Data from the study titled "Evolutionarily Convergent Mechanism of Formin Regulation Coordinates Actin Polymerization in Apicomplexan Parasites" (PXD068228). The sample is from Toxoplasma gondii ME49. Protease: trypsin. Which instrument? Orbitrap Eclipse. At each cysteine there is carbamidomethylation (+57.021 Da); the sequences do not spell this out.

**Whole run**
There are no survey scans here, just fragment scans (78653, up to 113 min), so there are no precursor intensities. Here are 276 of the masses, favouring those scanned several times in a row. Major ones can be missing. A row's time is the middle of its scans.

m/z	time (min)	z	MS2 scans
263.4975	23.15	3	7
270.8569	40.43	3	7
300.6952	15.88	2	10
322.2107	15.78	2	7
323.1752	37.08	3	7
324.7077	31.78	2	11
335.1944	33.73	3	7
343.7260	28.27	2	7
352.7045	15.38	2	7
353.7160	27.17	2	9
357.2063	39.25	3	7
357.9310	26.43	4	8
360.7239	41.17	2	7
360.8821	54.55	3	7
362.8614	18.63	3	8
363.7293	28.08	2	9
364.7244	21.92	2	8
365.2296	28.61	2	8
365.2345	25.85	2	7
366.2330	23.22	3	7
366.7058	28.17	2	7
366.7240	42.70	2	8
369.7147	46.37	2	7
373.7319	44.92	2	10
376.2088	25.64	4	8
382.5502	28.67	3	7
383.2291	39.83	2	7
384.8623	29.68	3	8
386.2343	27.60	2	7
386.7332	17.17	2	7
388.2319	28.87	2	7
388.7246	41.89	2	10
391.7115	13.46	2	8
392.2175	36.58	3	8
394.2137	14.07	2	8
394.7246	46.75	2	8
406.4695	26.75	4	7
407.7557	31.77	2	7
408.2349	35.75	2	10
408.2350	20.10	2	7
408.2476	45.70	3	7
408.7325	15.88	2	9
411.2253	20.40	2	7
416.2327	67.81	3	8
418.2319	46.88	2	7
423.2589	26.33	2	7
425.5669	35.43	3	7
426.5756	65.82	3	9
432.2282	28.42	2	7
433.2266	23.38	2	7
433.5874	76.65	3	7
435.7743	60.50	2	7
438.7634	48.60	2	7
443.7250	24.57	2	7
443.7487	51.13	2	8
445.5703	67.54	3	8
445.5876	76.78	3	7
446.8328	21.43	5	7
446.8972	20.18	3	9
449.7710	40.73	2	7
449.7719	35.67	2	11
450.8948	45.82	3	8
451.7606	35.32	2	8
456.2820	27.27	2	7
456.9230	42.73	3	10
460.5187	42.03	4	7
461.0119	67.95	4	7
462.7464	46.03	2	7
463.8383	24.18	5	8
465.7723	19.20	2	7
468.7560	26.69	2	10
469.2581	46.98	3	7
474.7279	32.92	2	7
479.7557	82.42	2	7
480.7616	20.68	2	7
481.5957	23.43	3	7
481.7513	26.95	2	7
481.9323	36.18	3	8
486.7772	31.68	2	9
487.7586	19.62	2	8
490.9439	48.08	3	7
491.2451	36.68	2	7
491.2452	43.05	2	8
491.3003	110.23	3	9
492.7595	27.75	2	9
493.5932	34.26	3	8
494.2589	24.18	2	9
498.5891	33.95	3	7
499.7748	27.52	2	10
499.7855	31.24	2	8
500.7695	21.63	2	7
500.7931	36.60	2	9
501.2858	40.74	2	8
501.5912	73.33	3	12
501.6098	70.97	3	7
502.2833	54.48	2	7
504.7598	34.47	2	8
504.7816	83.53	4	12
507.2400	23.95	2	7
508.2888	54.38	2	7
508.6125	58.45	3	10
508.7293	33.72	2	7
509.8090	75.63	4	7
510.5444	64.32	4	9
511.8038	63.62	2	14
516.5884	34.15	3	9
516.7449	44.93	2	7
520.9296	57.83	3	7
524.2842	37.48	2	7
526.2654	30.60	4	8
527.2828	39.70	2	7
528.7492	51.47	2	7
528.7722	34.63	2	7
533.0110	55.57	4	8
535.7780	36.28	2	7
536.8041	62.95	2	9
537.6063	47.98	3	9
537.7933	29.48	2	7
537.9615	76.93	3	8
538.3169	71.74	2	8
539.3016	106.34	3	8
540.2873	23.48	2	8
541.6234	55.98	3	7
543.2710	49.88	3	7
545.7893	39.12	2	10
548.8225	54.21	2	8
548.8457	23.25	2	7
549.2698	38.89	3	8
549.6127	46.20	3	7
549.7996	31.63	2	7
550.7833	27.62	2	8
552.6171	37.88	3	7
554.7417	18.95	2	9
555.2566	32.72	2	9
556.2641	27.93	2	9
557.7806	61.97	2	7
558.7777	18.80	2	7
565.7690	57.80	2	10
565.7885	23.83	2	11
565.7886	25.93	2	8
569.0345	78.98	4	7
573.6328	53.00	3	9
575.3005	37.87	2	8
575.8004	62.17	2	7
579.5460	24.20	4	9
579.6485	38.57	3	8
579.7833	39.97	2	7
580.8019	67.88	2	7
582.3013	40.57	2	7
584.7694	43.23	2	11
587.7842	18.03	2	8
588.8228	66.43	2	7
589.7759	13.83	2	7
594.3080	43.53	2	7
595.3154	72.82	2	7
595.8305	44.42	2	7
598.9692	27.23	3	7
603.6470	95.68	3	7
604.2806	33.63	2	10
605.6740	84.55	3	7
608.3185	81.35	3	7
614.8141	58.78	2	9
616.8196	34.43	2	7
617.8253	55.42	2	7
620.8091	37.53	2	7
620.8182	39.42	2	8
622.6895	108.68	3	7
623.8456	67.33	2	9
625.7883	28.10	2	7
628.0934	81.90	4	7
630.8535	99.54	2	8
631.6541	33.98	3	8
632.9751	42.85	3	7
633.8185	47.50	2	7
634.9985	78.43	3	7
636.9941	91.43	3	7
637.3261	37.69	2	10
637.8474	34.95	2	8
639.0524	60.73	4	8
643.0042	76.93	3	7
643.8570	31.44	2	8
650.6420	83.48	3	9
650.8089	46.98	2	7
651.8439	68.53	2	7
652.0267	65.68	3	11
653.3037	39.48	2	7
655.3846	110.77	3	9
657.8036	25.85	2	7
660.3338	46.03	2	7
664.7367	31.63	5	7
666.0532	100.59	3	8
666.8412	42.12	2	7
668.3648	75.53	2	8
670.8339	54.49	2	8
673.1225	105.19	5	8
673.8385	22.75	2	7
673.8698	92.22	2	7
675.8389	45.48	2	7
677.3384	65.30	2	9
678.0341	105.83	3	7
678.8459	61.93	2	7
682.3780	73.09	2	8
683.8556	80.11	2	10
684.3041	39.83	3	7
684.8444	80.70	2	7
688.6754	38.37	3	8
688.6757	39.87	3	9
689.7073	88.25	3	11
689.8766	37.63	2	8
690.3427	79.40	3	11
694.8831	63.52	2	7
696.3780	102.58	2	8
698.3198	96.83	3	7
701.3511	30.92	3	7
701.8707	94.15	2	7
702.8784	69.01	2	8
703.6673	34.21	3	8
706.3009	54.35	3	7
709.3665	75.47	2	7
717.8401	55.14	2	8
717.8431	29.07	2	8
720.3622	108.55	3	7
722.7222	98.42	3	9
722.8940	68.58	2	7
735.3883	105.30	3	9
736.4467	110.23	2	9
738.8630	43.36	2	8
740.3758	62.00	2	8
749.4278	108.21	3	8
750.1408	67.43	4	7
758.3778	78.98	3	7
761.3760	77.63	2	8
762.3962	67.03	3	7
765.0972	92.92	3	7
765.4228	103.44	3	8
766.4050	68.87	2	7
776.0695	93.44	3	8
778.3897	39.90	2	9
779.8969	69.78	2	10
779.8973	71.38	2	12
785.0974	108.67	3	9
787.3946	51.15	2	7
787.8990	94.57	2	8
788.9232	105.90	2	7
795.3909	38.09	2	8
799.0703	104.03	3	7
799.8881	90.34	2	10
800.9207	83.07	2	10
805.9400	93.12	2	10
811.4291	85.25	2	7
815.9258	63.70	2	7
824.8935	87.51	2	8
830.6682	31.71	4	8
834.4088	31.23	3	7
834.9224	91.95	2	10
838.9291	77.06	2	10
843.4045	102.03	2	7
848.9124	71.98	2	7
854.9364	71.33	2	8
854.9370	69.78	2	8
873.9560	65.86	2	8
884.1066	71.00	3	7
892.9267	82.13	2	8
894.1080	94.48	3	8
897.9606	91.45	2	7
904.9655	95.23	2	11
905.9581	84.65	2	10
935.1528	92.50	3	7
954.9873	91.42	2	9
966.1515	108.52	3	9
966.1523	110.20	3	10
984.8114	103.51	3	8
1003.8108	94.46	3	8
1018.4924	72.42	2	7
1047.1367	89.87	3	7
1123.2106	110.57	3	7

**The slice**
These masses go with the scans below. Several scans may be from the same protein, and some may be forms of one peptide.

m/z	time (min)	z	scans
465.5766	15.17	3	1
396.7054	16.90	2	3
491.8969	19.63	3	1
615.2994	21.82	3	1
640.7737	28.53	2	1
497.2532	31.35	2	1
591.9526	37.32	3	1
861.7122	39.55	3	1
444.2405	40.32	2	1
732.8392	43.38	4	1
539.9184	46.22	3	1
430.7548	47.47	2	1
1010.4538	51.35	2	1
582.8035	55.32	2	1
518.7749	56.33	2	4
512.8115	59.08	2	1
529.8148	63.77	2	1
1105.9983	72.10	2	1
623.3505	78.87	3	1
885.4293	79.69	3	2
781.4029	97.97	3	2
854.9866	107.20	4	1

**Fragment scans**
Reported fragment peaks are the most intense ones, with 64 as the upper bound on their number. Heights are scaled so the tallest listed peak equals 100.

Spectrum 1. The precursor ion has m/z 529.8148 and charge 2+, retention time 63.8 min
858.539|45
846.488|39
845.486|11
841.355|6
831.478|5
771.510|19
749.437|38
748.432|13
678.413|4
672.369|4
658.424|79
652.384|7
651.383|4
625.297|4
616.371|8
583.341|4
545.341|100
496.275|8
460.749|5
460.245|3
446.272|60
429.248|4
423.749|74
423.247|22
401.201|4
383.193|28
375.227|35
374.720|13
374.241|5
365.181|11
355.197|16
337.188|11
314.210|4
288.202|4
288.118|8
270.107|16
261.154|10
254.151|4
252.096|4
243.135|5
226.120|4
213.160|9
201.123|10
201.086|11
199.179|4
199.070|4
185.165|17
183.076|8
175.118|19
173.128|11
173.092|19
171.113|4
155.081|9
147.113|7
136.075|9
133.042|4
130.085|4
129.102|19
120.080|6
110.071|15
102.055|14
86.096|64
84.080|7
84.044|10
Best candidate: EASLLVASIR, probability 99%
Source protein: PLU-1 family protein (TGRH88_004610, A0A7J6KE32)
Peak annotations: 175.118 = y(1), 288.202 = y(2), 446.272 = y(4), 545.341 = y(5), 658.424 = y(6), 771.510 = y(7), 858.539 = y(8), 201.086 = b(2), 288.118 = b(3), 401.201 = b(4), 429.248 = y(4)-NH3, 183.076 = b(2)-H2O, 270.107 = b(3)-H2O, 383.193 = b(4)-H2O, 496.275 = b(5)-H2O, 102.055 = a(1), 173.092 = a(2), 171.113 = VA internal, 173.128 = SL-CO internal, 185.165 = LV-CO internal, 201.123 = SL internal, 213.160 = LV internal, 84.044 = imm. E-H2O, 86.096 = imm. L/I

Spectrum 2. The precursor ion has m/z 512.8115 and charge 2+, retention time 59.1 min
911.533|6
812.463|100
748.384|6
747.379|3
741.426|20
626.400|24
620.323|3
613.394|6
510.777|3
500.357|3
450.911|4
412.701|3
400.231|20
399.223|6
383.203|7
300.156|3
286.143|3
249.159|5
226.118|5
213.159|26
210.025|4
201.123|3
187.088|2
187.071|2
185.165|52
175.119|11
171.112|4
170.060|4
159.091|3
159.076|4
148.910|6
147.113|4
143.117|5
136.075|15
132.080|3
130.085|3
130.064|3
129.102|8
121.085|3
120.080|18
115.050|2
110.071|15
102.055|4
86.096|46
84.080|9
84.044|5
Best candidate: LVADILPQR, probability 99%
Source protein: PLU-1 family protein (TGRH88_004610, A0A7J6KE32)
Peak annotations: 175.119 = y(1), 400.231 = y(3), 626.400 = y(5), 741.426 = y(6), 812.463 = y(7), 911.533 = y(8), 213.159 = b(2), 399.223 = b(4), 383.203 = y(3)-NH3, 185.165 = a(2), 143.117 = VA-CO internal, 159.076 = AD-CO internal, 171.112 = VA internal, 187.071 = AD internal, 226.118 = PQ internal, 300.156 = ADI internal, 84.044 = imm. Q-NH3, 86.096 = imm. L/I

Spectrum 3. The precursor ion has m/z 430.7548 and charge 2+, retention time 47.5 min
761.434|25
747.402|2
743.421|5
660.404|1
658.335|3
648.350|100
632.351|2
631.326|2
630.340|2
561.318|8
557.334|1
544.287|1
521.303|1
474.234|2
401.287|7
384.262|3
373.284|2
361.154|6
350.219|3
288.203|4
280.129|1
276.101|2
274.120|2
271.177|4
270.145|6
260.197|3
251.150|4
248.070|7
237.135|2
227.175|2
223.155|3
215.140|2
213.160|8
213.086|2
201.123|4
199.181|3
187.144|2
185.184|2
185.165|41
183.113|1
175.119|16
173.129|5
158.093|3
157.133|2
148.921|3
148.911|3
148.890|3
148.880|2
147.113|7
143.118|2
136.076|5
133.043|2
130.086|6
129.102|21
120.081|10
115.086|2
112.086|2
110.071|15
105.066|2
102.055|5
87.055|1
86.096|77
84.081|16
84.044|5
Best candidate: VLSCLLR, probability 99%
Source protein: PLU-1 family protein (TGRH88_004610, A0A7J6KE32)
Peak annotations: 175.119 = y(1), 288.203 = y(2), 401.287 = y(3), 561.318 = y(4), 648.350 = y(5), 761.434 = y(6), 213.160 = b(2), 158.093 = y(1)-NH3, 271.177 = y(2)-NH3, 384.262 = y(3)-NH3, 544.287 = y(4)-NH3, 630.340 = y(5)-H2O, 631.326 = y(5)-NH3, 743.421 = y(6)-H2O, 185.165 = a(2), 173.129 = LS-CO internal, 183.113 = LS-H2O internal, 199.181 = LL-CO internal, 201.123 = LS internal, 227.175 = LL internal, 248.070 = SC internal, 274.120 = CL internal, 361.154 = LSC internal, 86.096 = imm. L/I, 112.086 = imm. R-NH3, 133.043 = imm. C(cam)

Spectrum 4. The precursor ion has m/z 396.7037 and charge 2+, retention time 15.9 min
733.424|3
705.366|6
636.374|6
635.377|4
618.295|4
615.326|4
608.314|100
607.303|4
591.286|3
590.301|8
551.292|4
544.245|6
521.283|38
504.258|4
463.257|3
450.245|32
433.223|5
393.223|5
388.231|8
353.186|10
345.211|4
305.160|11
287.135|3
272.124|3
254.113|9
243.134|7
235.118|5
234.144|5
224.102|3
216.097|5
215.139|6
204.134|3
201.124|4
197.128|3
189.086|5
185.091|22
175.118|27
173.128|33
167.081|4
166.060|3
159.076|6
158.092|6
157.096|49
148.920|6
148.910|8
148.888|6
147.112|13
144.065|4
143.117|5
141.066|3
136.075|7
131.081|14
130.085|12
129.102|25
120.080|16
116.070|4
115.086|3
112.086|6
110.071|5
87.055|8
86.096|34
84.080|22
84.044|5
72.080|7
Best candidate: SPSAGAFR, probability 99%
Source protein: PLU-1 family protein (TGRH88_004610, A0A7J6KE32)
Peak annotations: 175.118 = y(1), 393.223 = y(3), 450.245 = y(4), 521.283 = y(5), 608.314 = y(6), 705.366 = y(7), 353.186 = y(7)^2, 185.091 = b(2), 272.124 = b(3), 158.092 = y(1)-NH3, 305.160 = y(2)-NH3, 433.223 = y(4)-NH3, 504.258 = y(5)-NH3, 590.301 = y(6)-H2O, 591.286 = y(6)-NH3, 167.081 = b(2)-H2O, 254.113 = b(3)-H2O, 157.096 = a(2), 131.081 = SA-CO internal, 141.066 = SA-H2O internal, 159.076 = SA internal, 216.097 = SAG internal, 287.135 = SAGA internal, 112.086 = imm. R-NH3, 120.080 = imm. F

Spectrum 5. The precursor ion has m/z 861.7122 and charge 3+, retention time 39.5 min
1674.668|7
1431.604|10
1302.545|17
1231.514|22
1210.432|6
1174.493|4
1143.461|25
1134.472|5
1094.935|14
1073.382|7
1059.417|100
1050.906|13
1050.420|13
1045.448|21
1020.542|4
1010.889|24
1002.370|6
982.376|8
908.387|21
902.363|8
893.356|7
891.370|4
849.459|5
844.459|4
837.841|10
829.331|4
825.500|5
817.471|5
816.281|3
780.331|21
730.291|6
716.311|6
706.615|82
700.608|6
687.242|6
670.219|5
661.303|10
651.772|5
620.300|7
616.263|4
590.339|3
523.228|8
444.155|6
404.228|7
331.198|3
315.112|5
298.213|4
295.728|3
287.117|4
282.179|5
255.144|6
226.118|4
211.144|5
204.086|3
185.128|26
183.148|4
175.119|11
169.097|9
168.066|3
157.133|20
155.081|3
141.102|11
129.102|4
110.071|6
Best candidate: ALLPAPGCENEEAGEHQCSETQR, probability 99%
Source protein: PLU-1 family protein (TGRH88_004610, A0A7J6KE32)
Peak annotations: 175.119 = y(1), 404.228 = y(3), 620.300 = y(5), 780.331 = y(6), 908.387 = y(7), 1045.448 = y(8), 523.228 = y(8)^2, 1174.493 = y(9), 1231.514 = y(10), 616.263 = y(10)^2, 1302.545 = y(11), 651.772 = y(11)^2, 1431.604 = y(12), 1674.668 = y(14), 837.841 = y(14)^2, 902.363 = y(15)^2, 982.376 = y(16)^2, 1010.889 = y(17)^2, 1059.417 = y(18)^2, 1094.935 = y(19)^2, 1143.461 = y(20)^2, 185.128 = b(2), 298.213 = b(3), 891.370 = y(7)-NH3, 829.331 = y(14)-NH3^2, 893.356 = y(15)-H2O^2, 1002.370 = y(17)-NH3^2, 1050.420 = y(18)-H2O^2, 1050.906 = y(18)-NH3^2, 157.133 = a(2), 141.102 = PA-CO internal, 155.081 = PG internal, 169.097 = PA internal, 183.148 = LP-CO internal, 211.144 = LP internal, 226.118 = APG internal, 282.179 = LPA internal, 315.112 = PGC internal, 444.155 = PGCE internal, 687.242 = PGCENE internal, 110.071 = imm. H

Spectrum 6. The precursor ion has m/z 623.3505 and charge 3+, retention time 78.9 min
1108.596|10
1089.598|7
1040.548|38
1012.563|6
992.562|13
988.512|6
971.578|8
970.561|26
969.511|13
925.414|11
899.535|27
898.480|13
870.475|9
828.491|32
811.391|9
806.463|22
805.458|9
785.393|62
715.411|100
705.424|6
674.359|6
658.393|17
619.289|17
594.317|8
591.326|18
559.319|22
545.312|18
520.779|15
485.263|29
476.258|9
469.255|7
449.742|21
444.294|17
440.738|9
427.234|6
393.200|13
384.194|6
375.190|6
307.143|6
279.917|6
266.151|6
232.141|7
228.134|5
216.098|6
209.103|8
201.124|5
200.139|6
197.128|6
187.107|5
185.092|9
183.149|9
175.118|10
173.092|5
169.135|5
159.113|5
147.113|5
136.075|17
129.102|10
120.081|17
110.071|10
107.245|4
Best candidate: RGPTGTSQLAALGVDVLGR, probability 99%
Source protein: PLU-1 family protein (TGRH88_004610, A0A7J6KE32)
Peak annotations: 175.118 = y(1), 232.141 = y(2), 444.294 = y(4), 559.319 = y(5), 658.393 = y(6), 715.411 = y(7), 828.491 = y(8), 899.535 = y(9), 970.561 = y(10), 469.255 = b(5), 785.393 = b(8), 393.200 = b(8)^2, 898.480 = b(9), 449.742 = b(9)^2, 969.511 = b(10), 485.263 = b(10)^2, 1040.548 = b(11), 520.779 = b(11)^2, 384.194 = b(8)-H2O^2, 440.738 = b(9)-H2O^2, 476.258 = b(10)-H2O^2, 870.475 = a(9), 1012.563 = a(11), 216.098 = SQ internal

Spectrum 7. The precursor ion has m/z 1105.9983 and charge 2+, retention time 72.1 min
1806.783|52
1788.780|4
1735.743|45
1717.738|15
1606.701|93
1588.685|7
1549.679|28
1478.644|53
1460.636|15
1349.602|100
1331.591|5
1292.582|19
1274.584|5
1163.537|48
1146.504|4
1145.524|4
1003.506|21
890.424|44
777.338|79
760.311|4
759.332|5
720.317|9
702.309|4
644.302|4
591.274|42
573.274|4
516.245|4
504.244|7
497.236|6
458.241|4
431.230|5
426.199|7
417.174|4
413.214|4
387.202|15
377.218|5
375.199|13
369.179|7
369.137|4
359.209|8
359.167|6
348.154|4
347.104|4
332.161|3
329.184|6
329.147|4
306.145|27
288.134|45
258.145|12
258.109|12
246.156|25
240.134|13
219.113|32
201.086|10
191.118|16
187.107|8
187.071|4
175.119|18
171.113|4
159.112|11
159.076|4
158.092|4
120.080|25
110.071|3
Best candidate: FASVAEGAEGECLLGESEEAR, probability 99%
Source protein: PLU-1 family protein (TGRH88_004610, A0A7J6KE32)
Peak annotations: 175.119 = y(1), 246.156 = y(2), 375.199 = y(3), 504.244 = y(4), 591.274 = y(5), 720.317 = y(6), 777.338 = y(7), 890.424 = y(8), 1003.506 = y(9), 1163.537 = y(10), 1292.582 = y(11), 1349.602 = y(12), 1478.644 = y(13), 1549.679 = y(14), 1606.701 = y(15), 1735.743 = y(16), 1806.783 = y(17), 219.113 = b(2), 306.145 = b(3), 158.092 = y(1)-NH3, 702.309 = y(6)-H2O, 759.332 = y(7)-H2O, 760.311 = y(7)-NH3, 1145.524 = y(10)-H2O, 1146.504 = y(10)-NH3, 1331.591 = y(12)-H2O, 1460.636 = y(13)-H2O, 1588.685 = y(15)-H2O, 1717.738 = y(16)-H2O, 1788.780 = y(17)-H2O, 288.134 = b(3)-H2O, 387.202 = b(4)-H2O, 458.241 = b(5)-H2O, 644.302 = b(7)-H2O, 191.118 = a(2), 159.076 = AS internal, 159.112 = SV-CO internal, 171.113 = VA internal, 187.071 = EG internal, 187.107 = SV internal, 201.086 = AE internal, 240.134 = ASV-H2O internal, 258.109 = AEG internal, 258.145 = ASV internal, 329.147 = AEGA internal, 329.184 = ASVA internal, 347.104 = GEC internal, 516.245 = ECLL internal, 120.080 = imm. F

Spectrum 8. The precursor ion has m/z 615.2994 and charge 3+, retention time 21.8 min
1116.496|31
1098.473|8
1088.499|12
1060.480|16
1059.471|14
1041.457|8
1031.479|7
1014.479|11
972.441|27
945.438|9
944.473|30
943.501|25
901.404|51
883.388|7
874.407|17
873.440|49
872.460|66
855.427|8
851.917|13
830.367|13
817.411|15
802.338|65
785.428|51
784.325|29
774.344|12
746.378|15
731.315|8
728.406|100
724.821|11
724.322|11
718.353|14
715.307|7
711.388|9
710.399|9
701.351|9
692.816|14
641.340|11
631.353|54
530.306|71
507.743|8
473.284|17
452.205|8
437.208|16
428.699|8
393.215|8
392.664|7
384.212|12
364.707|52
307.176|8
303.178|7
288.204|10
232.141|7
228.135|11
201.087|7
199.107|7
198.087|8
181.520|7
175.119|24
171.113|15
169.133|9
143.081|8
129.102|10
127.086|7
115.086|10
Best candidate: AAEDRDGSVASGPTGGLQR, probability 99%
Source protein: PLU-1 family protein (TGRH88_004610, A0A7J6KE32)
Peak annotations: 175.119 = y(1), 303.178 = y(2), 473.284 = y(4), 530.306 = y(5), 631.353 = y(6), 728.406 = y(7), 364.707 = y(7)^2, 785.428 = y(8), 393.215 = y(8)^2, 872.460 = y(9), 943.501 = y(10), 143.081 = b(2), 715.307 = b(7), 802.338 = b(8), 901.404 = b(9), 972.441 = b(10), 1059.471 = b(11), 1116.496 = b(12), 307.176 = y(6)-H2O^2, 710.399 = y(7)-H2O, 384.212 = y(8)-H2O^2, 855.427 = y(9)-NH3, 784.325 = b(8)-H2O, 392.664 = b(8)-H2O^2, 883.388 = b(9)-H2O, 1041.457 = b(11)-H2O, 115.086 = a(2), 774.344 = a(8), 1031.479 = a(11), 1088.499 = a(12), 171.113 = VA internal, 199.107 = PT internal, 201.087 = AE internal, 228.135 = GGL internal, 1060.480 = b(11) M+1

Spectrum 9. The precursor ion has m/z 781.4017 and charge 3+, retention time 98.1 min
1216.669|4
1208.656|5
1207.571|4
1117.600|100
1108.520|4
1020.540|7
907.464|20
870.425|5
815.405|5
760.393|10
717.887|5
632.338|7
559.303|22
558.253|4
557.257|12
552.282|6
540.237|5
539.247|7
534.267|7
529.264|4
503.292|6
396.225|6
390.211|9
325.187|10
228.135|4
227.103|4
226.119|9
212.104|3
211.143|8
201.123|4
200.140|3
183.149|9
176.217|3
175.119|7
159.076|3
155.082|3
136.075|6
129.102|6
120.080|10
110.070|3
Best candidate: EAENLPVQASSVPLFQELSQR, probability 99%
Source protein: PLU-1 family protein (TGRH88_004610, A0A7J6KE32)
Peak annotations: 175.119 = y(1), 390.211 = y(3), 503.292 = y(4), 632.338 = y(5), 760.393 = y(6), 907.464 = y(7), 1020.540 = y(8), 1117.600 = y(9), 559.303 = y(9)^2, 1216.669 = y(10), 557.257 = b(5), 539.247 = b(5)-H2O, 1108.520 = b(11)-H2O, 529.264 = a(5), 159.076 = AS internal, 183.149 = LP-CO internal, 200.140 = NL-CO internal, 201.123 = LS internal, 211.143 = LP internal, 228.135 = NL internal, 325.187 = NLP internal, 396.225 = PVQA internal, 120.080 = imm. F

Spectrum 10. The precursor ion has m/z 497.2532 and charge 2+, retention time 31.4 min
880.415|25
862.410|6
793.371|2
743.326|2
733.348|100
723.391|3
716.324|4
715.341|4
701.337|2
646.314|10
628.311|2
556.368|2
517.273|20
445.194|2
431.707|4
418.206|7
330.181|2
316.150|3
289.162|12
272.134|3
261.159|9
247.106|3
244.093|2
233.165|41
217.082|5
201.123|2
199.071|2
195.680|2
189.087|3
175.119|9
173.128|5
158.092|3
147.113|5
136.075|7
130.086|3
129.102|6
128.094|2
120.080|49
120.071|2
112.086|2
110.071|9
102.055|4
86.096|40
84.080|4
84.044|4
Best candidate: LFSEVENR, probability 99%
Source protein: PLU-1 family protein (TGRH88_004610, A0A7J6KE32)
Peak annotations: 175.119 = y(1), 289.162 = y(2), 418.206 = y(3), 517.273 = y(4), 646.314 = y(5), 733.348 = y(6), 880.415 = y(7), 261.159 = b(2), 158.092 = y(1)-NH3, 272.134 = y(2)-NH3, 628.311 = y(5)-H2O, 715.341 = y(6)-H2O, 716.324 = y(6)-NH3, 862.410 = y(7)-H2O, 431.707 = y(7)-H2O^2, 330.181 = b(3)-H2O, 233.165 = a(2), 189.087 = SE-CO internal, 199.071 = SE-H2O internal, 217.082 = SE internal, 244.093 = EN internal, 316.150 = SEV internal, 445.194 = SEVE internal, 84.044 = imm. E-H2O, 86.096 = imm. L/I, 102.055 = imm. E, 112.086 = imm. R-NH3, 120.080 = imm. F

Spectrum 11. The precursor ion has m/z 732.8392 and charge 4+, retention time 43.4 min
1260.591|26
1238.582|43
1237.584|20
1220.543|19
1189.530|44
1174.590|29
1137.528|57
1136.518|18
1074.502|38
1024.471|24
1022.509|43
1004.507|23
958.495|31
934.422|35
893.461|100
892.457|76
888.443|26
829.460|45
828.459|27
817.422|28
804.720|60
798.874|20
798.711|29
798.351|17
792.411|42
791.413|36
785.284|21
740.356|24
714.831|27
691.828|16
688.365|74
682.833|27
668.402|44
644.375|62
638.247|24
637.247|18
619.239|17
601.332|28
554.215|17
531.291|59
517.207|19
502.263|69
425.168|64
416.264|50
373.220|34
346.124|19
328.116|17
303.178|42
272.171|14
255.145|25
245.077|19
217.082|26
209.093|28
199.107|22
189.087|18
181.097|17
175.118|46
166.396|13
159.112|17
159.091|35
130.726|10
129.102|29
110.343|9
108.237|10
Best candidate: GASDWPAREPTENEKADGEAESVETPR, probability 90%
Source protein: PLU-1 family protein (TGRH88_004610, A0A7J6KE32)
Peak annotations: 175.118 = y(1), 272.171 = y(2), 373.220 = y(3), 502.263 = y(4), 601.332 = y(5), 688.365 = y(6), 888.443 = y(8), 1074.502 = y(10), 1189.530 = y(11), 1260.591 = y(12), 804.720 = y(22)^3, 517.207 = b(5), 255.145 = y(2)-NH3, 159.091 = imm. W

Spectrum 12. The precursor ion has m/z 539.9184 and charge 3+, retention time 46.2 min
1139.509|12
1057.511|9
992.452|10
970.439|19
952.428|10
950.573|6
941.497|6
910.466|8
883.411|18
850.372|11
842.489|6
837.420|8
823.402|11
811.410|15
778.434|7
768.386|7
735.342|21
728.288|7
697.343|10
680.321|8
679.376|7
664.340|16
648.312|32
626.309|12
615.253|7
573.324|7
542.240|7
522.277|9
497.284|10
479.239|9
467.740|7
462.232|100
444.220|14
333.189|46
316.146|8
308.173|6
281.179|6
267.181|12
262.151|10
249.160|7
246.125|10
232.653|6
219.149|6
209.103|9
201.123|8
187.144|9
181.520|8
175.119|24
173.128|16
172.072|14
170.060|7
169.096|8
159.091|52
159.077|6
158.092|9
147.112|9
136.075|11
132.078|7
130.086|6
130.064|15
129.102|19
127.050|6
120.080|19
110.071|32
Best candidate: GNVAHFAADSWEASR, probability 99%
Source protein: PLU-1 family protein (TGRH88_004610, A0A7J6KE32)
Peak annotations: 175.119 = y(1), 262.151 = y(2), 333.189 = y(3), 462.232 = y(4), 648.312 = y(5), 735.342 = y(6), 850.372 = y(7), 992.452 = y(9), 1139.509 = y(10), 172.072 = b(2), 479.239 = b(5), 626.309 = b(6), 697.343 = b(7), 768.386 = b(8), 883.411 = b(9), 970.439 = b(10), 158.092 = y(1)-NH3, 444.220 = y(4)-H2O, 316.146 = y(5)-NH3^2, 680.321 = b(7)-NH3, 952.428 = b(10)-H2O, 159.077 = AS internal, 209.103 = AH internal, 308.173 = VAH internal, 110.071 = imm. H, 120.080 = imm. F, 159.091 = imm. W

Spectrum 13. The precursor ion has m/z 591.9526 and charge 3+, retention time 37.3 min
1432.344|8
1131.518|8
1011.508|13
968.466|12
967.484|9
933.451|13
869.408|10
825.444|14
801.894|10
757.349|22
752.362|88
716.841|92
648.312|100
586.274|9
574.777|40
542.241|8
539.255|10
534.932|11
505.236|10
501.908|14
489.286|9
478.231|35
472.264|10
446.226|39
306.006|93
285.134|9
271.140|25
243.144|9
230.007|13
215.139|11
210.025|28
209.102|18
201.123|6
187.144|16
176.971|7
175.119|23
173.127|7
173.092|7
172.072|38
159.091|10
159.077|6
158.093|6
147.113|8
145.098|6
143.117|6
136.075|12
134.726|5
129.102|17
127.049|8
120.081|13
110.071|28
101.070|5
Against scan 12, this peptide measures about 156.10 Da heavier. The peaks in common include that scan's b(2) and y(1). Moved by the same mass: that scan's y(3) to 489.286 (y(4) here).
Best candidate: GNVAHFAADSWEASRR, probability 99%
Source protein: PLU-1 family protein (TGRH88_004610, A0A7J6KE32)
Peak annotations: 175.119 = y(1), 489.286 = y(4), 446.226 = y(7)^2, 539.255 = y(9)^2, 574.777 = y(10)^2, 648.312 = y(11)^2, 716.841 = y(12)^2, 752.362 = y(13)^2, 501.908 = y(13)^3, 801.894 = y(14)^2, 534.932 = y(14)^3, 172.072 = b(2), 271.140 = b(3), 158.093 = y(1)-NH3, 472.264 = y(4)-NH3, 1131.518 = y(10)-NH3, 243.144 = a(3), 586.274 = prec-NH3^3, 159.077 = AS internal, 209.102 = AH internal, 285.134 = HF internal, 110.071 = imm. H, 120.081 = imm. F, 159.091 = imm. W

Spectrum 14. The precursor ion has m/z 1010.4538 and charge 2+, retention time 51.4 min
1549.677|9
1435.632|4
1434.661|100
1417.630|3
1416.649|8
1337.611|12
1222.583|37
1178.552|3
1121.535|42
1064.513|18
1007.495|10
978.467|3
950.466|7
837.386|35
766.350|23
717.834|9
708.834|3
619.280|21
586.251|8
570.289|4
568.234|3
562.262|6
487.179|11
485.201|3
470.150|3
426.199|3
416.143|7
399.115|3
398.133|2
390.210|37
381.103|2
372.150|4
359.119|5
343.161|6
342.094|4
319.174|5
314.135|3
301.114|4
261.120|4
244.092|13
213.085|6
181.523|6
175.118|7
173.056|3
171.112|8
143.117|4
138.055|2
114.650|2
Best candidate: VAGDQDPDTGGGIAFGGDAGSR, probability 99%
Source protein: PLU-1 family protein (TGRH88_004610, A0A7J6KE32)
Peak annotations: 175.118 = y(1), 319.174 = y(3), 390.210 = y(4), 562.262 = y(6), 619.280 = y(7), 766.350 = y(8), 837.386 = y(9), 950.466 = y(10), 1007.495 = y(11), 1064.513 = y(12), 1121.535 = y(13), 1222.583 = y(14), 1337.611 = y(15), 1434.661 = y(16), 717.834 = y(16)^2, 1549.677 = y(17), 171.112 = b(2), 343.161 = b(4), 586.251 = b(6), 1416.649 = y(16)-H2O, 1417.630 = y(16)-NH3, 708.834 = y(16)-H2O^2, 568.234 = b(6)-H2O, 143.117 = a(2), 173.056 = GD internal, 213.085 = DP internal, 244.092 = DQ internal, 301.114 = GDQ internal, 314.135 = PDT internal, 359.119 = DQD internal, 372.150 = AGDQ internal, 416.143 = GDQD internal, 485.201 = PDTGGG internal

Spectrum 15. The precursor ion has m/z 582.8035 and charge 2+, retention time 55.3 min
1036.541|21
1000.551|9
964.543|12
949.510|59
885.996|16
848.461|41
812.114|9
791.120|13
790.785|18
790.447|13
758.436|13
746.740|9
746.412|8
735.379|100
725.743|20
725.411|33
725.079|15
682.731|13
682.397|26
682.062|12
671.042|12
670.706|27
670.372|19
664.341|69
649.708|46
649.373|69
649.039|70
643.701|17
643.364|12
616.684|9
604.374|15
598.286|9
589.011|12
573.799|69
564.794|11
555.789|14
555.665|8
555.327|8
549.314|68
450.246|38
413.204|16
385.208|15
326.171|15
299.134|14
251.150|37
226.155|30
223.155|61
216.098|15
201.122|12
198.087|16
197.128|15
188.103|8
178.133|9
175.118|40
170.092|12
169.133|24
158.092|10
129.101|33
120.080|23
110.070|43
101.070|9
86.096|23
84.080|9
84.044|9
Best candidate: QSTLADVGAFR, probability 99%
Source protein: PLU-1 family protein (TGRH88_004610, A0A7J6KE32)
Peak annotations: 175.118 = y(1), 450.246 = y(4), 549.314 = y(5), 664.341 = y(6), 735.379 = y(7), 848.461 = y(8), 949.510 = y(9), 1036.541 = y(10), 216.098 = b(2), 158.092 = y(1)-NH3, 198.087 = b(2)-H2O, 299.134 = b(3)-H2O, 413.204 = b(4)-NH3, 598.286 = b(6)-H2O, 101.070 = a(1), 188.103 = a(2), 573.799 = prec-H2O^2, 84.044 = imm. Q-NH3, 86.096 = imm. L/I, 120.080 = imm. F

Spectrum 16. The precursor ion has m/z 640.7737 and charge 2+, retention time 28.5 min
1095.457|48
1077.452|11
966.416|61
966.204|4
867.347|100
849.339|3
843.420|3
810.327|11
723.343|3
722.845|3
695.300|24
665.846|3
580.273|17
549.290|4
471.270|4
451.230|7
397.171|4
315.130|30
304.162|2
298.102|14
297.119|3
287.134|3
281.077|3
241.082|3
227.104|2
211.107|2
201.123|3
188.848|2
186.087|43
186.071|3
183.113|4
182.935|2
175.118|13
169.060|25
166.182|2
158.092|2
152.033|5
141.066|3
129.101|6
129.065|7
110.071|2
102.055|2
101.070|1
Best candidate: GQEVGDDEFER, probability 99%
Source protein: PLU-1 family protein (TGRH88_004610, A0A7J6KE32)
Peak annotations: 175.118 = y(1), 304.162 = y(2), 451.230 = y(3), 580.273 = y(4), 695.300 = y(5), 810.327 = y(6), 867.347 = y(7), 966.416 = y(8), 1095.457 = y(9), 186.087 = b(2), 315.130 = b(3), 849.339 = y(7)-H2O, 1077.452 = y(9)-H2O, 169.060 = b(2)-NH3, 297.119 = b(3)-H2O, 298.102 = b(3)-NH3, 397.171 = b(4)-NH3, 158.092 = a(2), 287.134 = a(3), 101.070 = imm. Q, 102.055 = imm. E

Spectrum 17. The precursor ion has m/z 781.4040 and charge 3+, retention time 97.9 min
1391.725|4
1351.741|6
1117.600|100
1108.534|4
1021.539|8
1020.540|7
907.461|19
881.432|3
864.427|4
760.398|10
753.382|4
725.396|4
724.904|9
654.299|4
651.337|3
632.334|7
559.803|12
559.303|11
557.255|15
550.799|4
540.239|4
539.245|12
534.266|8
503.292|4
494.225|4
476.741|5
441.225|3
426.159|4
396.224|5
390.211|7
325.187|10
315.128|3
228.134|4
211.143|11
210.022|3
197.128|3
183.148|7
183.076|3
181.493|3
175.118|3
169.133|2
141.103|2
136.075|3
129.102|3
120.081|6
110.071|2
The same precursor as scan 9 and at about the same time. The peaks in common include scan 9's y(3), y(4), y(5), y(6), y(7), y(8), y(9) and y(9)^2.
Best candidate: EAENLPVQASSVPLFQELSQR, probability 99%
Source protein: PLU-1 family protein (TGRH88_004610, A0A7J6KE32)
Peak annotations: 175.118 = y(1), 390.211 = y(3), 503.292 = y(4), 632.334 = y(5), 760.398 = y(6), 907.461 = y(7), 1020.540 = y(8), 1117.600 = y(9), 559.303 = y(9)^2, 557.255 = b(5), 654.299 = b(6), 753.382 = b(7), 881.432 = b(8), 183.076 = b(2)-H2O, 426.159 = b(4)-H2O, 539.245 = b(5)-H2O, 1108.534 = b(11)-H2O, 169.133 = PV-CO internal, 183.148 = LP-CO internal, 197.128 = PV internal, 211.143 = LP internal, 228.134 = NL internal, 315.128 = AEN internal, 325.187 = NLP internal, 396.224 = PVQA internal, 120.081 = imm. F, 559.803 = y(9)^2 M+1, 1021.539 = y(8) M+1

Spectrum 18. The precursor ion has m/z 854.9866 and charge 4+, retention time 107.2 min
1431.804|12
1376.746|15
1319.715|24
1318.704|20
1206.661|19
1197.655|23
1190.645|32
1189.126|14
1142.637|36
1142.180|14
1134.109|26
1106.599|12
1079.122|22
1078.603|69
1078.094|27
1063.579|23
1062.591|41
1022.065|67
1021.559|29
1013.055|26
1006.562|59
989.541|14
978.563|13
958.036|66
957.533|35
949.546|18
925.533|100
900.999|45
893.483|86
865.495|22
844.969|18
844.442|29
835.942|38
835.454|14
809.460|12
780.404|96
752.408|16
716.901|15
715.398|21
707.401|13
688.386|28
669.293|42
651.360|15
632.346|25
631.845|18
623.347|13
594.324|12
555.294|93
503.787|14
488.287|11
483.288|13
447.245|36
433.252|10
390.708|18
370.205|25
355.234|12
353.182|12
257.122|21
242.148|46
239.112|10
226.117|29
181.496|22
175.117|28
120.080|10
Best candidate: RQQAAPQLLQQLQLLQQLQQHPLNIEAIR, probability 99%
Source protein: PLU-1 family protein (TGRH88_004610, A0A7J6KE32)
Peak annotations: 175.117 = y(1), 715.398 = y(6), 925.533 = y(8), 1062.591 = y(9), 1190.645 = y(10), 1318.704 = y(11), 1431.804 = y(12), 844.442 = y(14)^2, 900.999 = y(15)^2, 957.533 = y(16)^2, 1021.559 = y(17)^2, 1078.094 = y(18)^2, 978.563 = y(25)^3, 555.294 = b(5), 780.404 = b(7), 390.708 = b(7)^2, 893.483 = b(8), 447.245 = b(8)^2, 1006.562 = b(9), 503.787 = b(9)^2, 631.845 = b(11)^2, 688.386 = b(12)^2, 752.408 = b(13)^2, 865.495 = b(15)^2, 707.401 = y(12)-H2O^2, 835.454 = y(14)-H2O^2, 835.942 = y(14)-NH3^2, 1013.055 = y(17)-NH3^2, 1197.655 = y(20)-NH3^2, 989.541 = b(9)-NH3, 226.117 = PQ internal, 242.148 = QL internal, 257.122 = QQ internal, 370.205 = LQQ internal, 483.288 = QLLQ internal, 632.346 = b(11)^2 M+1, 958.036 = y(16)^2 M+1, 1022.065 = y(17)^2 M+1, 1078.603 = y(18)^2 M+1, 1319.715 = y(11) M+1

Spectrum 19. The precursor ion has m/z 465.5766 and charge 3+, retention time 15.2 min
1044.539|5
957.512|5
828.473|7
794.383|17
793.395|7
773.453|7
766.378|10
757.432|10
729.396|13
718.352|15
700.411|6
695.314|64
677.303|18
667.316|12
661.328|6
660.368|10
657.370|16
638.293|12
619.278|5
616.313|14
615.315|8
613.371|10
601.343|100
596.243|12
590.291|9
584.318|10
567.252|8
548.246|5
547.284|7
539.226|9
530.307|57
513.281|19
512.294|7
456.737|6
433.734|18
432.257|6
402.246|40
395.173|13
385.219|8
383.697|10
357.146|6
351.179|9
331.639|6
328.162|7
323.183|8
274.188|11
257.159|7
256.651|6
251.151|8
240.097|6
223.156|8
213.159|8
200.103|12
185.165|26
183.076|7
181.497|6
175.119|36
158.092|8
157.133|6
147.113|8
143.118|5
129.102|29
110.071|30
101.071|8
Best candidate: VGGHSEAGVAQQVR, probability 99%
Source protein: PLU-1 family protein (TGRH88_004610, A0A7J6KE32)
Peak annotations: 175.119 = y(1), 274.188 = y(2), 402.246 = y(3), 530.307 = y(4), 601.343 = y(5), 700.411 = y(6), 757.432 = y(7), 828.473 = y(8), 957.512 = y(9), 1044.539 = y(10), 351.179 = b(4), 567.252 = b(6), 638.293 = b(7), 695.314 = b(8), 794.383 = b(9), 158.092 = y(1)-NH3, 257.159 = y(2)-NH3, 385.219 = y(3)-NH3, 512.294 = y(4)-H2O, 513.281 = y(4)-NH3, 584.318 = y(5)-NH3, 677.303 = b(8)-H2O, 129.102 = a(2), 323.183 = a(4), 667.316 = a(8), 200.103 = AQ internal, 328.162 = AQQ internal, 101.071 = imm. Q, 110.071 = imm. H

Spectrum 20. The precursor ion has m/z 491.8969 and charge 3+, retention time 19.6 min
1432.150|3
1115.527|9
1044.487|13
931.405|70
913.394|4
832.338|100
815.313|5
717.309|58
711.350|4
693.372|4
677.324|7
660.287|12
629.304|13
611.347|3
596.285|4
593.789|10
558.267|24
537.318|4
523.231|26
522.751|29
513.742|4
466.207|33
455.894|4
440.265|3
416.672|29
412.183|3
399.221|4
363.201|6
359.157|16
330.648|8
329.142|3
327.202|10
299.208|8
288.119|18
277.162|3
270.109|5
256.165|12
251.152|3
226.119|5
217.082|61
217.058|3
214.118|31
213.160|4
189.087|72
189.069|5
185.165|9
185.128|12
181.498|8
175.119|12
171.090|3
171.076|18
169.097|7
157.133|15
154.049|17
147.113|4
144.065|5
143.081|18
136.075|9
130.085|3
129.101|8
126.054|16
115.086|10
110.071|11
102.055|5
Best candidate: SEAAALVDGHCSTR, probability 99%
Source protein: PLU-1 family protein (TGRH88_004610, A0A7J6KE32)
Peak annotations: 175.119 = y(1), 363.201 = y(3), 523.231 = y(4), 660.287 = y(5), 330.648 = y(5)^2, 717.309 = y(6), 832.338 = y(7), 416.672 = y(7)^2, 931.405 = y(8), 466.207 = y(8)^2, 1044.487 = y(9), 522.751 = y(9)^2, 1115.527 = y(10), 558.267 = y(10)^2, 593.789 = y(11)^2, 629.304 = y(12)^2, 217.082 = b(2), 288.119 = b(3), 359.157 = b(4), 815.313 = y(7)-NH3, 913.394 = y(8)-H2O, 513.742 = y(9)-H2O^2, 270.109 = b(3)-H2O, 412.183 = b(5)-H2O, 189.087 = a(2), 115.086 = AA-CO internal, 143.081 = AA internal, 157.133 = AL-CO internal, 185.128 = AL internal, 185.165 = LV-CO internal, 213.160 = LV internal, 214.118 = AAA internal, 256.165 = AAL internal, 327.202 = AAAL internal, 399.221 = ALVD internal, 102.055 = imm. E, 110.071 = imm. H

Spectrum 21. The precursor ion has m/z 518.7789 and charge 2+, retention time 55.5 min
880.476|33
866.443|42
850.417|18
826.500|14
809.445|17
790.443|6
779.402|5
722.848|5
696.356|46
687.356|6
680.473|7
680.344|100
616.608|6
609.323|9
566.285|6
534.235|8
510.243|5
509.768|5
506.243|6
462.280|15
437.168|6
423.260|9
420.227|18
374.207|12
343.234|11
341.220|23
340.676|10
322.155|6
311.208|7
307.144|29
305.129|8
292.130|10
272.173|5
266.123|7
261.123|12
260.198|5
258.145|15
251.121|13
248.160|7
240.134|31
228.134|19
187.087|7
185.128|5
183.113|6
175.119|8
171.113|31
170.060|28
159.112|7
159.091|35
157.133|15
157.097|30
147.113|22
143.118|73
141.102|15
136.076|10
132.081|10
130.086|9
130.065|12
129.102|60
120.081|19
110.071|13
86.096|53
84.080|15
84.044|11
Best candidate: AVSVPYLCK, probability 99%
Source protein: PLU-1 family protein (TGRH88_004610, A0A7J6KE32)
Peak annotations: 147.113 = y(1), 307.144 = y(2), 420.227 = y(3), 680.344 = y(5), 340.676 = y(5)^2, 866.443 = y(7), 171.113 = b(2), 258.145 = b(3), 129.102 = y(1)-H2O, 130.086 = y(1)-NH3, 240.134 = b(3)-H2O, 143.118 = a(2), 509.768 = prec-H2O^2, 261.123 = PY internal, 374.207 = PYL internal, 534.235 = PYLC internal, 84.080 = imm. K-NH3, 86.096 = imm. L/I, 136.076 = imm. Y

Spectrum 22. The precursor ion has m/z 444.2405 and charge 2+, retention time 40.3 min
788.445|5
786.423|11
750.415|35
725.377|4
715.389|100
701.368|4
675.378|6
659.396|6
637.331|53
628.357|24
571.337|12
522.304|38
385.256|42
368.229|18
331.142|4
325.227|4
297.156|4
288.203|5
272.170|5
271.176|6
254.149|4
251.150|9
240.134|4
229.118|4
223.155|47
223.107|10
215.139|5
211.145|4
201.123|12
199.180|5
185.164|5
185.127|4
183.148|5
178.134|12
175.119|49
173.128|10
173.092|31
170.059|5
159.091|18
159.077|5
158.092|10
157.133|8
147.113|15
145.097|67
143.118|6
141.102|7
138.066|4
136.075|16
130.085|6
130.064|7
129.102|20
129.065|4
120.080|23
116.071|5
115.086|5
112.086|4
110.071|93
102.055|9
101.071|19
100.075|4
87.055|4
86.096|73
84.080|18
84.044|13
Best candidate: TASGWPLR, probability 99%
Source protein: PLU-1 family protein (TGRH88_004610, A0A7J6KE32)
Peak annotations: 175.119 = y(1), 288.203 = y(2), 385.256 = y(3), 571.337 = y(4), 628.357 = y(5), 715.389 = y(6), 786.423 = y(7), 173.092 = b(2), 158.092 = y(1)-NH3, 271.176 = y(2)-NH3, 368.229 = y(3)-NH3, 145.097 = a(2), 159.077 = AS internal, 183.148 = PL-CO internal, 211.145 = PL internal, 331.142 = SGW internal, 86.096 = imm. L/I, 112.086 = imm. R-NH3, 159.091 = imm. W

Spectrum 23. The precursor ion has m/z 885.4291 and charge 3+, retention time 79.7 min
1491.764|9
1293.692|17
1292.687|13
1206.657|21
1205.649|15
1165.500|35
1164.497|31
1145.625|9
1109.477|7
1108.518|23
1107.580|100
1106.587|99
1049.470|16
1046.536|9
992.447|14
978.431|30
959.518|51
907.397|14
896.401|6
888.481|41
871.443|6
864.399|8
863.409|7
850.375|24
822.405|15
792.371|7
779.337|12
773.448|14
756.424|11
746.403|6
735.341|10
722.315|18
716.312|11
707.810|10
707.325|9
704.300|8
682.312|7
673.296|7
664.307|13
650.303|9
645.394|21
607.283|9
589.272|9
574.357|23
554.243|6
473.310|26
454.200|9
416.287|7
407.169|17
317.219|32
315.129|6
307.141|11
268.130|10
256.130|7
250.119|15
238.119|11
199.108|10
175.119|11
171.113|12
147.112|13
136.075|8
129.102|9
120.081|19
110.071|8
Best candidate: DPGHDSLGAGAEGPTSVFADQATGVGLK, probability 99%
Source protein: PLU-1 family protein (TGRH88_004610, A0A7J6KE32)
Peak annotations: 147.112 = y(1), 317.219 = y(3), 416.287 = y(4), 473.310 = y(5), 574.357 = y(6), 645.394 = y(7), 773.448 = y(8), 888.481 = y(9), 959.518 = y(10), 1106.587 = y(11), 1205.649 = y(12), 1292.687 = y(13), 407.169 = b(4), 722.315 = b(7), 779.337 = b(8), 850.375 = b(9), 907.397 = b(10), 454.200 = b(10)^2, 978.431 = b(11), 554.243 = b(12)^2, 1164.497 = b(13), 129.102 = y(1)-H2O, 756.424 = y(8)-NH3, 871.443 = y(9)-NH3, 704.300 = b(7)-H2O, 716.312 = b(16)-H2O^2, 171.113 = LG internal, 199.108 = PT internal, 238.119 = GPT-H2O internal, 256.130 = GPT internal, 315.129 = ADQ internal, 607.283 = PGHDSL internal, 110.071 = imm. H, 120.081 = imm. F, 1107.580 = y(11) M+1, 1165.500 = b(13) M+1, 1206.657 = y(12) M+1, 1293.692 = y(13) M+1

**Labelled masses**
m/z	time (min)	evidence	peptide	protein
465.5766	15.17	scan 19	VGGHSEAGVAQQVR	PLU-1 family protein (A0A7J6KE32)
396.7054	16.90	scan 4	SPSAGAFR	PLU-1 family protein (A0A7J6KE32)
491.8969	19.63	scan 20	SEAAALVDGHCSTR	PLU-1 family protein (A0A7J6KE32)
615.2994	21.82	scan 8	AAEDRDGSVASGPTGGLQR	PLU-1 family protein (A0A7J6KE32)
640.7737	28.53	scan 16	GQEVGDDEFER	PLU-1 family protein (A0A7J6KE32)
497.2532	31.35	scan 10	LFSEVENR	PLU-1 family protein (A0A7J6KE32)
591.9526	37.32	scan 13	GNVAHFAADSWEASRR	PLU-1 family protein (A0A7J6KE32)
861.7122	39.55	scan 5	ALLPAPGCENEEAGEHQCSETQR	PLU-1 family protein (A0A7J6KE32)
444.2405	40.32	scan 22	TASGWPLR	PLU-1 family protein (A0A7J6KE32)
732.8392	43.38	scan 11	GASDWPAREPTENEKADGEAESVETPR	PLU-1 family protein (A0A7J6KE32)
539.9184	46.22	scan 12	GNVAHFAADSWEASR	PLU-1 family protein (A0A7J6KE32)
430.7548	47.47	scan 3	VLSCLLR	PLU-1 family protein (A0A7J6KE32)
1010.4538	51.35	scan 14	VAGDQDPDTGGGIAFGGDAGSR	PLU-1 family protein (A0A7J6KE32)
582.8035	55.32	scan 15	QSTLADVGAFR	PLU-1 family protein (A0A7J6KE32)
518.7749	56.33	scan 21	AVSVPYLCK	PLU-1 family protein (A0A7J6KE32)
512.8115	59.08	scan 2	LVADILPQR	PLU-1 family protein (A0A7J6KE32)
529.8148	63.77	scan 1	EASLLVASIR	PLU-1 family protein (A0A7J6KE32)
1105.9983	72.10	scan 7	FASVAEGAEGECLLGESEEAR	PLU-1 family protein (A0A7J6KE32)
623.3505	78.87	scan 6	RGPTGTSQLAALGVDVLGR	PLU-1 family protein (A0A7J6KE32)
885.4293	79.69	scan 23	DPGHDSLGAGAEGPTSVFADQATGVGLK	PLU-1 family protein (A0A7J6KE32)
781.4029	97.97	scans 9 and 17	EAENLPVQASSVPLFQELSQR	PLU-1 family protein (A0A7J6KE32)
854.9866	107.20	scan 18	RQQAAPQLLQQLQLLQQLQQHPLNIEAIR	PLU-1 family protein (A0A7J6KE32)

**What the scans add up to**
- Scans 1, 2, 3, 4, 5, 6, 7, 8, 9, 10, 11, 12, 13, 14, 15, 16, 17, 18, 19, 20, 21, 22 and 23: 22 peptides of PLU-1 family protein (TGRH88_004610, A0A7J6KE32). These scans cover residues 5795-5830, 5849-5859, 5957-5964, 5999-6009, 6020-6042, 6087-6113, 6165-6185, 6459-6477, 6540-6547, 6573-6610, 6745-6753, 6841-6849, 6970-6988, 7019-7032, 7084-7093, 7314-7320, 7350-7363, 7571-7599 and 7604-7624 of its 8088 residues.